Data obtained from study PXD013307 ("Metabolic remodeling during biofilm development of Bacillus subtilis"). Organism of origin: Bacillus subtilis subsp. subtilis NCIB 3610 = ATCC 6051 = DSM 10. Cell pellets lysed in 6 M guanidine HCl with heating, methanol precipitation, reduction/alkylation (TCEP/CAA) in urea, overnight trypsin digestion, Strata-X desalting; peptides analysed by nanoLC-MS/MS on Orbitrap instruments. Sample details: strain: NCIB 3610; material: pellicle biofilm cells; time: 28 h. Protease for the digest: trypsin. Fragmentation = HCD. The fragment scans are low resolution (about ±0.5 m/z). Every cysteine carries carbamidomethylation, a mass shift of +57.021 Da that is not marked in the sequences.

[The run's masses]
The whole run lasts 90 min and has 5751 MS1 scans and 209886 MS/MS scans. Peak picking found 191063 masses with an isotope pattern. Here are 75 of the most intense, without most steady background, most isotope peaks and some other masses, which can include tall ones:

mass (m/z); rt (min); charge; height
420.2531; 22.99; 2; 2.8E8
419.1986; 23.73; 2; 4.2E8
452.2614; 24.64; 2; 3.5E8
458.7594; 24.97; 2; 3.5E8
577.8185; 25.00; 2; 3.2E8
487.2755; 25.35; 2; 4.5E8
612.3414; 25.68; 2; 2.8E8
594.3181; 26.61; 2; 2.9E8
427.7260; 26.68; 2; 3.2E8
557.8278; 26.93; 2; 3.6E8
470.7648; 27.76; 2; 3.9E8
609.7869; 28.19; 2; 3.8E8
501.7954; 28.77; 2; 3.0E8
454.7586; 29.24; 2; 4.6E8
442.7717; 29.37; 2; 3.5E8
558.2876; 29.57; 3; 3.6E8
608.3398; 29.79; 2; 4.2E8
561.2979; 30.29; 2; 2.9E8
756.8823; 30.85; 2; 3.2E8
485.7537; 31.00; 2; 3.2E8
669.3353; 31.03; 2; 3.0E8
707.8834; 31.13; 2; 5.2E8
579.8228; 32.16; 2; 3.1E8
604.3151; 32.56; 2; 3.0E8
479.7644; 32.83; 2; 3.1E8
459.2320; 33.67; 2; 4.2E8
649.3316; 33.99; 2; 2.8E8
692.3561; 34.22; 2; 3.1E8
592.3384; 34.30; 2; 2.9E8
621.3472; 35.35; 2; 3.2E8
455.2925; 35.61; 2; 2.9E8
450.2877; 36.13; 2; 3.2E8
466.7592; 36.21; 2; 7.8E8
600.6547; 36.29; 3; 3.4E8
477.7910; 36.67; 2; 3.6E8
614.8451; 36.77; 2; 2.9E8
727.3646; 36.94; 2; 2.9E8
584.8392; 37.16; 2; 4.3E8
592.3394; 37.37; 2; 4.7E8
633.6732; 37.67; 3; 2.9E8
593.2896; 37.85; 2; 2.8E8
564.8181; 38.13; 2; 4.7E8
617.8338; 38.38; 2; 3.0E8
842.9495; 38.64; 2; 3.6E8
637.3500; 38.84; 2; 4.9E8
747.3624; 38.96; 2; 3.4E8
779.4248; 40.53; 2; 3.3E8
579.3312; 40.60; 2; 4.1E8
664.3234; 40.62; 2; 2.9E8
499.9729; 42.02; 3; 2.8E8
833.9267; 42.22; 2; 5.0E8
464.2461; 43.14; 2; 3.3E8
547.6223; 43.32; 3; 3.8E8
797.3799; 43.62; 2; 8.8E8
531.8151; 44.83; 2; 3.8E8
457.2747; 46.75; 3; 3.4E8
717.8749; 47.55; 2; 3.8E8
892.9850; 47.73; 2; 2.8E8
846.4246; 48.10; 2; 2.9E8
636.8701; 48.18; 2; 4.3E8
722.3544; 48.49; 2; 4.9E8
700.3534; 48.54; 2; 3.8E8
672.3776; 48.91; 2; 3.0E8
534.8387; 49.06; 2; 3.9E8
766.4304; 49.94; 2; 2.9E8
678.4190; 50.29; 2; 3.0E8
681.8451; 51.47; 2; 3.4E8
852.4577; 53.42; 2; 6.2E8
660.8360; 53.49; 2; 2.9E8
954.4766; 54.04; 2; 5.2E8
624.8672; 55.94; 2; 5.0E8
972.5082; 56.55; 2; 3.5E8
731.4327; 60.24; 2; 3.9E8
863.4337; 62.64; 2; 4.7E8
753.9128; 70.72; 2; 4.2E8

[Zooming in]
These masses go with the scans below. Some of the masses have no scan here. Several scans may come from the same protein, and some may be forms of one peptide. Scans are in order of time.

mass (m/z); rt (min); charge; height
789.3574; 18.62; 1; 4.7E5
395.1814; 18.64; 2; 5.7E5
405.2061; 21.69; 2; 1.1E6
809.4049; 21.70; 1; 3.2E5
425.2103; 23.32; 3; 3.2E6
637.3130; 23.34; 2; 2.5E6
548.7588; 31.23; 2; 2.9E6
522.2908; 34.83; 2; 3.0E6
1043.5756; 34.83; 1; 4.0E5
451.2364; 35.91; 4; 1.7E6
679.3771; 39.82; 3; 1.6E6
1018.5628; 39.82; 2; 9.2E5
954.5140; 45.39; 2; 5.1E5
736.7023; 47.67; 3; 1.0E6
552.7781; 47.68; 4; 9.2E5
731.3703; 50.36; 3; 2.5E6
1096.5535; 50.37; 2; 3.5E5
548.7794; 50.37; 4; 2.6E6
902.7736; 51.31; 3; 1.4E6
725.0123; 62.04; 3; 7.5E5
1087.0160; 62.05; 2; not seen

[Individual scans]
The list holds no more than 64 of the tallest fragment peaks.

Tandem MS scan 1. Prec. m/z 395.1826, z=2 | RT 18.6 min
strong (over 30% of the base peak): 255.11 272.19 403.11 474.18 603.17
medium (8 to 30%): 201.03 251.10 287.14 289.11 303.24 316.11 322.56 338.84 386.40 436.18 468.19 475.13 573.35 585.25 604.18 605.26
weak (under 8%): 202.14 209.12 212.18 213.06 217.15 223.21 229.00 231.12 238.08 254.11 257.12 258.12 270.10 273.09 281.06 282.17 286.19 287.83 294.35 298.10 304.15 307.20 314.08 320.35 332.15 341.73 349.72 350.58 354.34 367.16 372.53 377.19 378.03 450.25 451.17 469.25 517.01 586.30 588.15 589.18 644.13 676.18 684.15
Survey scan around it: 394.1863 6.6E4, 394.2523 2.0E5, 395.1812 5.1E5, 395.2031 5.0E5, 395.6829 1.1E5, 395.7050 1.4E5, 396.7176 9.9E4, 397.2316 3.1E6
Peaks accounted for: {"254.11": "y2-H2O", "255.11": "y2-NH3", "272.19": "y2", "298.10": "b3-H2O", "316.11": "b3", "386.40": "parent-H2O^2+", "403.11": "y3", "474.18": "y4", "475.13": "y4 13C", "585.25": "y5-H2O", "603.17": "y5", "604.18": "y5 13C"}
Candidate sequences:
  DAEAMPR: 95%
Protein: Polyketide biosynthesis malonyl CoA-acyl carrier protein transacylase PksC (pksC, O34825)

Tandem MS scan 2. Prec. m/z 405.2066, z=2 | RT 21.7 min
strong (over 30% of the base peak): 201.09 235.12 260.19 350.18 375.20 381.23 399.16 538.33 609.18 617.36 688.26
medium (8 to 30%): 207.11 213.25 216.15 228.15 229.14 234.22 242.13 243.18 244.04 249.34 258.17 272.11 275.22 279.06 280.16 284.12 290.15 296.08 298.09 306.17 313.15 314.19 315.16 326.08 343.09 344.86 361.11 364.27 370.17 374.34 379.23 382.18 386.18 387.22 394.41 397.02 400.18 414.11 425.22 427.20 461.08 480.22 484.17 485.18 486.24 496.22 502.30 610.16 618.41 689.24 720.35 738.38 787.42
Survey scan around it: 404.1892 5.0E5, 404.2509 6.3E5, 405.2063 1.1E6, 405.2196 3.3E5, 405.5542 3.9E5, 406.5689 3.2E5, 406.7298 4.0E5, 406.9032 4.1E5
Peaks accounted for: {"201.09": "b2", "244.04": "a3", "260.19": "y2", "272.11": "b3", "375.20": "y3", "538.33": "y4", "609.18": "y5", "610.16": "y5 13C", "720.35": "y6-H2O", "738.38": "y6"}
Candidate sequences:
  AEAYDLK: 95%
Protein: HTH-type transcriptional repressor RghR (rghR, O32236)

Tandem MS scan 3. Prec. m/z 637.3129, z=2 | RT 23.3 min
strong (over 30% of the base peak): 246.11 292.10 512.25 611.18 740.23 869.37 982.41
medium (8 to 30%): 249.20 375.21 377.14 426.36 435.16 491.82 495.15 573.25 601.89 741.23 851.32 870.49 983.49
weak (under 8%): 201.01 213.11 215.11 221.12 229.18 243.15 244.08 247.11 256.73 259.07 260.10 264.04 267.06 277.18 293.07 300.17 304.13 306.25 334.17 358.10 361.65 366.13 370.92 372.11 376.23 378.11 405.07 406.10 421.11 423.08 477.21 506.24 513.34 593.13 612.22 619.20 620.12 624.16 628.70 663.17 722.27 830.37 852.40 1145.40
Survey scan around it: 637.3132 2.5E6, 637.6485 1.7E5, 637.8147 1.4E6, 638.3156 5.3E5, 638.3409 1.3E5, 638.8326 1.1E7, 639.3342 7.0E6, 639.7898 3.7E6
Peaks accounted for: {"229.18": "y2-NH3", "246.11": "y2", "264.04": "a3", "292.10": "b3", "306.25": "y5^2+", "358.10": "y3-NH3", "375.21": "y3", "376.23": "y3 13C", "377.14": "a4", "405.07": "b4", "426.36": "y7-H2O^2+", "435.16": "y7^2+", "491.82": "y8^2+", "495.15": "y4-NH3", "506.24": "a5", "512.25": "y4", "513.34": "y4 13C", "573.25": "y9^2+", "601.89": "y10^2+", "611.18": "y5", "612.22": "y5 13C", "663.17": "b6", "722.27": "y6-H2O", "740.23": "y6", "741.23": "y6 13C", "851.32": "y7-H2O", "869.37": "y7", "870.49": "y7 13C", "982.41": "y8", "983.49": "y8 13C"}
Candidate sequences:
  AGYIEEVHEAR: 99%
Protein: HTH-type transcriptional repressor RghR (rghR, O32236)

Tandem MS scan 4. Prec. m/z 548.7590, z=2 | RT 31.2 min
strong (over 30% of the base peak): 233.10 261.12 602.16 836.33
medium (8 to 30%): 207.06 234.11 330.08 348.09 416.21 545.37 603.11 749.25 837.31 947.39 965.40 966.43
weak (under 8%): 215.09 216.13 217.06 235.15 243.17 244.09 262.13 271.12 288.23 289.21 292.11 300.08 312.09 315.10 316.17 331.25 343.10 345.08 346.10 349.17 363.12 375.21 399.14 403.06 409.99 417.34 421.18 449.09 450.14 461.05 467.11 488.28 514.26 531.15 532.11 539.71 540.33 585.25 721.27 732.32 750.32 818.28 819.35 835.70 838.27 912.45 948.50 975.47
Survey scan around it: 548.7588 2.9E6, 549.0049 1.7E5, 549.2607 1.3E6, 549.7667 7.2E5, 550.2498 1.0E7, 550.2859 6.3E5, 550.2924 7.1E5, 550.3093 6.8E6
Peaks accounted for: {"233.10": "a2", "243.17": "b2-H2O", "261.12": "b2", "271.12": "y2-NH3", "288.23": "y2", "330.08": "b3-H2O", "348.09": "b3", "375.21": "y6^2+", "399.14": "y3-NH3", "416.21": "y3", "417.34": "y3 13C", "545.37": "y4", "602.16": "y5", "603.11": "y5 13C", "749.25": "y6", "750.32": "y6 13C", "818.28": "y7-H2O", "819.35": "y7-NH3", "836.33": "y7", "837.31": "y7 13C", "947.39": "y8-H2O", "965.40": "y8", "966.43": "y8 13C"}
Candidate sequences:
  MESFGEQLR: 99%
Protein: HTH-type transcriptional repressor RghR (rghR, O32236)

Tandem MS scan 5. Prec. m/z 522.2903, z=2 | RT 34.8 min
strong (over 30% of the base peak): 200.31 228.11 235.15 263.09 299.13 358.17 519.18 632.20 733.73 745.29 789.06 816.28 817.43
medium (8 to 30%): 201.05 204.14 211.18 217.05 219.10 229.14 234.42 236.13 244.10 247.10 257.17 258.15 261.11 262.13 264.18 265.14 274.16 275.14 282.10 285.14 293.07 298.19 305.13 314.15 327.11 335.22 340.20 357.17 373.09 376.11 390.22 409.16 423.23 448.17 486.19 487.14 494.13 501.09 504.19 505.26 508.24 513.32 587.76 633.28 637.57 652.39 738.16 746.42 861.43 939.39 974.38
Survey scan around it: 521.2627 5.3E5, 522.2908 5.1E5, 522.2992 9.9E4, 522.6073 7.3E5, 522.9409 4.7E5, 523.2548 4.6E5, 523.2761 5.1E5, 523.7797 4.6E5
Peaks accounted for: {"200.31": "a2", "211.18": "b2-NH3", "228.11": "b2", "282.10": "b3-NH3", "299.13": "b3", "373.09": "y3-NH3 or y6^2+", "390.22": "y3", "508.24": "b5-NH3", "513.32": "parent-H2O^2+", "519.18": "y4", "632.20": "y5", "633.28": "y5 13C", "745.29": "y6", "746.42": "y6 13C", "816.28": "y7", "817.43": "y7 13C"}
Candidate sequences:
  NLALLENEK: 98%
Protein: HTH-type transcriptional repressor RghR (rghR, O32236)

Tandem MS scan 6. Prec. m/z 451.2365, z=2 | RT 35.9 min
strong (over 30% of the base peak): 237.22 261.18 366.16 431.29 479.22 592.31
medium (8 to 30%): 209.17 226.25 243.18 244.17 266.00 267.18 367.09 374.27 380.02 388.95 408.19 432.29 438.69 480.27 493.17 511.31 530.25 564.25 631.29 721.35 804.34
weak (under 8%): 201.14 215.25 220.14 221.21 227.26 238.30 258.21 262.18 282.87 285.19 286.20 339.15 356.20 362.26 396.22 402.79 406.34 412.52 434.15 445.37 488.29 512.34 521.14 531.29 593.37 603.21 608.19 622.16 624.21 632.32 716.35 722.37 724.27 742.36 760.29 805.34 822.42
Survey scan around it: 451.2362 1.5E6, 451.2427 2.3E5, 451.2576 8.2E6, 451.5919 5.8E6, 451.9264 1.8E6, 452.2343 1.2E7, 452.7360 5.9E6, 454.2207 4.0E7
Peaks accounted for: none
Candidate sequences: unidentified

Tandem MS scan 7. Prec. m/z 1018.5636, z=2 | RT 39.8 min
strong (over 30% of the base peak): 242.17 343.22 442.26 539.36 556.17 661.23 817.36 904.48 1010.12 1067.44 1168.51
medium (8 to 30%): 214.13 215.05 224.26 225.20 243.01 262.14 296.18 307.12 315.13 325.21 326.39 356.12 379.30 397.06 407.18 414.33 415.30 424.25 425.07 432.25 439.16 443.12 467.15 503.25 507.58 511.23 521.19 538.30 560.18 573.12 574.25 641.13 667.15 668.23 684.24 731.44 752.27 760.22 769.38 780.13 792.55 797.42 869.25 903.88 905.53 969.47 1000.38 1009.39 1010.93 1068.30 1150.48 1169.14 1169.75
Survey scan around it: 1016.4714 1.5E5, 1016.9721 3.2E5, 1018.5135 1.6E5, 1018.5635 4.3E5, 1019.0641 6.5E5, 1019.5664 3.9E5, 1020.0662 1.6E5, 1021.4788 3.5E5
Peaks accounted for: {"214.13": "a2", "242.17": "b2", "262.14": "y2", "315.13": "a3", "325.21": "b3-H2O", "343.22": "b3", "424.25": "b4-H2O", "425.07": "b4-H2O 13C", "432.25": "y4", "442.26": "b4", "503.25": "y5", "538.30": "b5-H2O", "539.36": "b5-NH3", "556.17": "b5", "574.25": "y6", "661.23": "y7", "684.24": "b6", "769.38": "a7", "797.42": "b7", "817.36": "y9", "904.48": "y10", "905.53": "y10 13C", "969.47": "b9", "1009.39": "parent-H2O^2+", "1067.44": "y11", "1068.30": "y11 13C", "1168.51": "y12"}
Candidate sequences:
  KLTVNQLATYSGVSAAGISR: 99%
Protein: HTH-type transcriptional repressor RghR (rghR, O32236)

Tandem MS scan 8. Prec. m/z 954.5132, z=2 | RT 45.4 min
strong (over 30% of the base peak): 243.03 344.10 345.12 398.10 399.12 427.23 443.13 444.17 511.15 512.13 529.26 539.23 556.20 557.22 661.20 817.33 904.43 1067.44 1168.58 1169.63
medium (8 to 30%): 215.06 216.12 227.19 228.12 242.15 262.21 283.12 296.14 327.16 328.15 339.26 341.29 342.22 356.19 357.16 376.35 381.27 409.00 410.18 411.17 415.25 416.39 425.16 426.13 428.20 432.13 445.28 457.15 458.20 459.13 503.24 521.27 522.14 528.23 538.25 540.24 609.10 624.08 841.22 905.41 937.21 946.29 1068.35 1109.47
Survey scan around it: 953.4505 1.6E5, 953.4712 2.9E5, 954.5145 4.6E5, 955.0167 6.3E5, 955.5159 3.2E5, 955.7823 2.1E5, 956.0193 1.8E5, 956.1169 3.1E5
Relative to scan 7, the neutral mass is about 128.10 Da lighter. Shared peaks include scan 7's y4, y5, y7, y9, y10, y11 and y12. Shifted by that mass: that scan's b3 to 215.06 (b2 here), b5 to 428.20 (b4 here), b6 to 556.20 (b5 here).
Peaks accounted for: {"215.06": "b2", "296.14": "b3-H2O", "410.18": "b4-H2O", "428.20": "b4", "432.13": "y4", "503.24": "y5", "528.23": "a5", "538.25": "b5-H2O", "539.23": "b5-NH3", "540.24": "b5-NH3 13C", "556.20": "b5", "661.20": "y7", "817.33": "y9", "904.43": "y10", "905.41": "y10 13C", "1067.44": "y11", "1068.35": "y11 13C", "1168.58": "y12", "1169.63": "y12 13C"}
Candidate sequences:
  LTVNQLATYSGVSAAGISR: 99%
Protein: HTH-type transcriptional repressor RghR (rghR, O32236)

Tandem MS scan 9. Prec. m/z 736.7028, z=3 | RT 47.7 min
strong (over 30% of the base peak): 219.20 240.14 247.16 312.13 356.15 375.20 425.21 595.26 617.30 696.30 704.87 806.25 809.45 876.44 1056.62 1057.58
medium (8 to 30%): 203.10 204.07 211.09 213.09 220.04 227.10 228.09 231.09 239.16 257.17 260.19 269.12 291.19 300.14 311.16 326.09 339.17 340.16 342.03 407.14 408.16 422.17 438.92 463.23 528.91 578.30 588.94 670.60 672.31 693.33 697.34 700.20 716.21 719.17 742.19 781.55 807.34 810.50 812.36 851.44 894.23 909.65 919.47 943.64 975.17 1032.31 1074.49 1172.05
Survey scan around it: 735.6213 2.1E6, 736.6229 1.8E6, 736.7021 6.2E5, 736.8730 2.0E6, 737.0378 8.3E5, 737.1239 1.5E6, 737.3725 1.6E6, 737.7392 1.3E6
Peaks accounted for: {"213.09": "y3^2+", "312.13": "y2", "342.03": "b3", "425.21": "y3", "578.30": "y5-NH3", "588.94": "y11^2+", "595.26": "y5", "617.30": "y12^2+", "696.30": "y6", "697.34": "y6 13C", "700.20": "b13^2+", "809.45": "y7", "810.50": "y7 13C", "1032.31": "b9"}
Candidate sequences:
  GHM(+15.99)EFEEVGPGNVLTGLIHR: 90%
Protein: Polyketide biosynthesis malonyl CoA-acyl carrier protein transacylase PksC (pksC, O34825)

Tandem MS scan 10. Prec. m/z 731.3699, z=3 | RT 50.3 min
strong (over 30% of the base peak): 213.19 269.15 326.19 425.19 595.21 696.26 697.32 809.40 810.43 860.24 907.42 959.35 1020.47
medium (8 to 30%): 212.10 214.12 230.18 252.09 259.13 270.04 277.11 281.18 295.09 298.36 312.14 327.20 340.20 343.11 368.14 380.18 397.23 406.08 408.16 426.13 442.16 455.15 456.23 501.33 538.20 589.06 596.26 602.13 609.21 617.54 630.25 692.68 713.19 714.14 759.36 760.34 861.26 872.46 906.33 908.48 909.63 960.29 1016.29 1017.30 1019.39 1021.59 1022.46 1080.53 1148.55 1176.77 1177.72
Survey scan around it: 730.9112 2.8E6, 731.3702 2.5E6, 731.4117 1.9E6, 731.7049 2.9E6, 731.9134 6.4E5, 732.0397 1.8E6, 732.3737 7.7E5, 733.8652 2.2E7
Relative to scan 9, the neutral mass is about 16.00 Da lighter. Shared peaks include scan 9's y2, y3, y3^2+, y5, y6, y7, y11^2+ and y12^2+. Shifted by that mass, divided by the ion's charge: scan 9's b3 to 326.19, b9 to 1016.29, b13^2+ to 692.68.
Peaks accounted for: {"213.19": "y3^2+", "295.09": "y2-NH3", "312.14": "y2", "326.19": "b3", "408.16": "y3-NH3", "425.19": "y3", "455.15": "b4", "538.20": "y4", "589.06": "y11^2+", "595.21": "y5", "602.13": "b5", "617.54": "y12^2+", "692.68": "b13^2+", "696.26": "y6", "697.32": "y6 13C", "713.19": "b6-H2O", "809.40": "y7", "810.43": "y7 13C", "860.24": "b7", "861.26": "b7 13C", "908.48": "y8", "909.63": "y8 13C", "959.35": "b8", "960.29": "b8 13C", "1016.29": "b9"}
Candidate sequences:
  GHMEFEEVGPGNVLTGLIHR: 99%
Protein: Polyketide biosynthesis malonyl CoA-acyl carrier protein transacylase PksC (pksC, O34825)

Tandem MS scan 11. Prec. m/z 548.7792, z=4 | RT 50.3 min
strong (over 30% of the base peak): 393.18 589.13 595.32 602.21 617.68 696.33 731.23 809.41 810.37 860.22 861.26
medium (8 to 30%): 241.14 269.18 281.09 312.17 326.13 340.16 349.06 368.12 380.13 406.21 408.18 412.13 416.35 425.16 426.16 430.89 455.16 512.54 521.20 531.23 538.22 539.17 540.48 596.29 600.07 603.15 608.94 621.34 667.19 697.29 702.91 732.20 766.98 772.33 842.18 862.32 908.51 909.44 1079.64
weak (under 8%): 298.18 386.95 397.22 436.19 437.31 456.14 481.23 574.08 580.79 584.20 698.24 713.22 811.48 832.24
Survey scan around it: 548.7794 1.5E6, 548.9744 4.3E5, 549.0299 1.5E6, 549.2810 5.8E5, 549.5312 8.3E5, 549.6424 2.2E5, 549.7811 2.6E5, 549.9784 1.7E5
Same neutral mass as scan 10, in a different charge state and at about the same time. Shared peaks include scan 10's y3, y4, y5, y6, y7, y8, y11^2+ and y12^2+.
Peaks accounted for: {"312.17": "y2", "326.13": "b3", "393.18": "y11^3+", "408.18": "y3-NH3", "412.13": "y12^3+", "425.16": "y3", "426.16": "y3 13C", "430.89": "b7^2+", "455.16": "b4", "456.14": "b4 13C", "531.23": "y15^3+ or y10-H2O^2+", "538.22": "y4", "540.48": "y10^2+", "584.20": "b5-H2O", "589.13": "y11^2+", "595.32": "y5", "596.29": "y5 13C", "602.21": "b5", "603.15": "b5 13C", "617.68": "y12^2+", "696.33": "y6", "697.29": "y6 13C", "713.22": "b6-H2O", "731.23": "b6", "732.20": "b6 13C", "809.41": "y7", "810.37": "y7 13C", "832.24": "a7", "842.18": "b7-H2O", "860.22": "b7", "861.26": "b7 13C", "908.51": "y8", "909.44": "y8 13C", "1079.64": "y10"}
Candidate sequences:
  GHMEFEEVGPGNVLTGLIHR: 99%
Protein: Polyketide biosynthesis malonyl CoA-acyl carrier protein transacylase PksC (pksC, O34825)

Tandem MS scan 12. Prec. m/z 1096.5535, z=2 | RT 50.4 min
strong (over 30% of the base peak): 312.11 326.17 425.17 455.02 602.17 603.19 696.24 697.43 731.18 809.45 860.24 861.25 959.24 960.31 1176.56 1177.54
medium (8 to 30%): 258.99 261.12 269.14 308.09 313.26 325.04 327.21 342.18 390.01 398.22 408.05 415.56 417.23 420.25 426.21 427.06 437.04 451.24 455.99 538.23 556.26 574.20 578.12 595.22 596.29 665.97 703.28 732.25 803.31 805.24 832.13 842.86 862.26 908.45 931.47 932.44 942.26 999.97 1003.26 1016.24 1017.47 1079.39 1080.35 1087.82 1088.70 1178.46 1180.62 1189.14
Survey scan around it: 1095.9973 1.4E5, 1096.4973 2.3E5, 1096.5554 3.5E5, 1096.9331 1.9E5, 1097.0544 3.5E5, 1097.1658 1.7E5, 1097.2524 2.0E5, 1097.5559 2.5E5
The same neutral mass as scan 10, in a different charge state and at about the same time. Shared peaks include that scan's b9, y2, y3, y4, y5, y6, y7 and y8.
Peaks accounted for: {"308.09": "b3-H2O", "312.11": "y2", "326.17": "b3", "425.17": "y3", "437.04": "b4-H2O", "455.02": "b4", "455.99": "b4 13C", "538.23": "y4", "574.20": "a5", "595.22": "y5", "602.17": "b5", "696.24": "y6", "703.28": "a6", "731.18": "b6", "732.25": "b6 13C", "809.45": "y7", "860.24": "b7", "908.45": "y8", "959.24": "b8", "1016.24": "b9", "1176.56": "y11"}
Candidate sequences:
  GHMEFEEVGPGNVLTGLIHR: 99%
Protein: Polyketide biosynthesis malonyl CoA-acyl carrier protein transacylase PksC (pksC, O34825)

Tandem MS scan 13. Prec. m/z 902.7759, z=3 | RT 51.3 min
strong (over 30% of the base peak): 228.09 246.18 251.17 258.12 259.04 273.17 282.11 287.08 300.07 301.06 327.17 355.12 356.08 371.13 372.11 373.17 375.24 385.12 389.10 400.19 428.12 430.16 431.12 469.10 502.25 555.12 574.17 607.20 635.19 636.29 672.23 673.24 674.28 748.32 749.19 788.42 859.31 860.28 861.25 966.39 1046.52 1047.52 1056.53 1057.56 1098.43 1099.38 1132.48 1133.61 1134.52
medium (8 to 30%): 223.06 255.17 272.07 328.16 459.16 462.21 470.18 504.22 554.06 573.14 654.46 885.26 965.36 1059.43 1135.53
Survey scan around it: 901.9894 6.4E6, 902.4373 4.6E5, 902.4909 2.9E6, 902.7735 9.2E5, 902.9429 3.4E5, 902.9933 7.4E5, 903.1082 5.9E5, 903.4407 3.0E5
Peaks accounted for: none
Candidate sequences: unidentified

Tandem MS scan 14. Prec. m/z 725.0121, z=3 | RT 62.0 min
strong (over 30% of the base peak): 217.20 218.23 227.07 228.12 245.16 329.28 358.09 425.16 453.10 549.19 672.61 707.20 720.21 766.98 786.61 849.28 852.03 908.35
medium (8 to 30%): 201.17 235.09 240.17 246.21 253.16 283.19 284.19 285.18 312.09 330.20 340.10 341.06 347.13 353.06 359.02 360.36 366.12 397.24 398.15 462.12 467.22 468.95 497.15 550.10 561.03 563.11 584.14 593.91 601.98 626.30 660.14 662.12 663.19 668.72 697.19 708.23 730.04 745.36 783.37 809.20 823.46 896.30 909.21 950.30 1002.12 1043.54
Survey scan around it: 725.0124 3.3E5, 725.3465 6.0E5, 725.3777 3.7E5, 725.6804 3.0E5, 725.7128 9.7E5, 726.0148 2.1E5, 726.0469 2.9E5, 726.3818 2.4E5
Peaks accounted for: {"217.20": "a2", "218.23": "y2", "245.16": "b2", "340.10": "b3-H2O", "347.13": "y3", "358.09": "b3", "453.10": "b4-H2O", "462.12": "y4", "549.19": "y5", "550.10": "y5 13C", "584.14": "b5-H2O", "662.12": "y6", "672.61": "y11^2+", "730.04": "y12^2+", "786.61": "y13^2+", "809.20": "y7", "852.03": "y14^2+", "896.30": "y8", "908.35": "y15^2+", "1043.54": "y9"}
Candidate sequences:
  EDLLMLDHYFSFISDEAK: 99%
Protein: HTH-type transcriptional repressor RghR (rghR, O32236)

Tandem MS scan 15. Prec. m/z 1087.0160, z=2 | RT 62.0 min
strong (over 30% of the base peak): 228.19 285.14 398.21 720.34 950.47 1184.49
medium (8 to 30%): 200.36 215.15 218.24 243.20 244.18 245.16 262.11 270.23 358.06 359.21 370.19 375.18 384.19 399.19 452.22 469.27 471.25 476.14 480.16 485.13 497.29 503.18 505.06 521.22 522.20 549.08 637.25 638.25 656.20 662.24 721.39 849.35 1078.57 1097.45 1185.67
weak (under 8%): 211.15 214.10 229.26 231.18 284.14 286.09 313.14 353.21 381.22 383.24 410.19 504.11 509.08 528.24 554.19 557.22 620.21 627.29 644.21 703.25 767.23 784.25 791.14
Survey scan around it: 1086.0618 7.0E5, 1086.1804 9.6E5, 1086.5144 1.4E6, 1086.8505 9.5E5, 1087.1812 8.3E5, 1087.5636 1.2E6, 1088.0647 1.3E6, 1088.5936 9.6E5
The same neutral mass as scan 14, at another charge and at about the same time. Recurring here: that scan's b2, b3, y2, y5 and y6.
Peaks accounted for: {"218.24": "y2", "245.16": "b2", "358.06": "b3", "471.25": "b4", "549.08": "y5", "662.24": "y6"}
Candidate sequences:
  EDLLMLDHYFSFISDEAK: 65%
Protein: HTH-type transcriptional repressor RghR (rghR, O32236), if the peptide is right

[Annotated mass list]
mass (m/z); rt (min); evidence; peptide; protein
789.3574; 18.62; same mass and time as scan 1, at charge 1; DAEAMPR; pksC
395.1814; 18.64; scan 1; DAEAMPR; pksC
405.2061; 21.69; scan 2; AEAYDLK; rghR
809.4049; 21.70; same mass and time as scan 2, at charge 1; AEAYDLK; rghR
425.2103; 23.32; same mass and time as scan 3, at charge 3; AGYIEEVHEAR; rghR
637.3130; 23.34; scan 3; AGYIEEVHEAR; rghR
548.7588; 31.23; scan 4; MESFGEQLR; rghR
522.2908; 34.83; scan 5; NLALLENEK; rghR
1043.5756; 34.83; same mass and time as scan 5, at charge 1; NLALLENEK; rghR
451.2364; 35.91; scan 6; unknown; -
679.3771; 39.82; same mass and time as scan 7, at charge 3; KLTVNQLATYSGVSAAGISR; rghR
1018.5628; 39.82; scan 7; KLTVNQLATYSGVSAAGISR; rghR
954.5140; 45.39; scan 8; LTVNQLATYSGVSAAGISR; rghR
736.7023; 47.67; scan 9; GHM(+15.99)EFEEVGPGNVLTGLIHR; pksC
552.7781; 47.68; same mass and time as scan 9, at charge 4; GHM(+15.99)EFEEVGPGNVLTGLIHR; pksC
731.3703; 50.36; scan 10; GHMEFEEVGPGNVLTGLIHR; pksC
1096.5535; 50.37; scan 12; GHMEFEEVGPGNVLTGLIHR; pksC
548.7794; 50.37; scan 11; GHMEFEEVGPGNVLTGLIHR; pksC
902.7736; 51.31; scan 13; unknown; -
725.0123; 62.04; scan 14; EDLLMLDHYFSFISDEAK; rghR
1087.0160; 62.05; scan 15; EDLLMLDHYFSFISDEAK (uncertain); rghR, if the peptide is right

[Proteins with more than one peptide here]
- Scans 1, 9, 10, 11 and 12: 2 peptides of Polyketide biosynthesis malonyl CoA-acyl carrier protein transacylase PksC (pksC, O34825). These scans cover residues 259-278 and 282-288 of its 288 residues.
- Scans 2, 3, 4, 5, 7, 8 and 14: 7 peptides of HTH-type transcriptional repressor RghR (rghR, O32236). These scans cover residues 1-9, 16-35, 67-77, 90-105 and 112-129 of its 135 residues. Scan 15 may belong here too.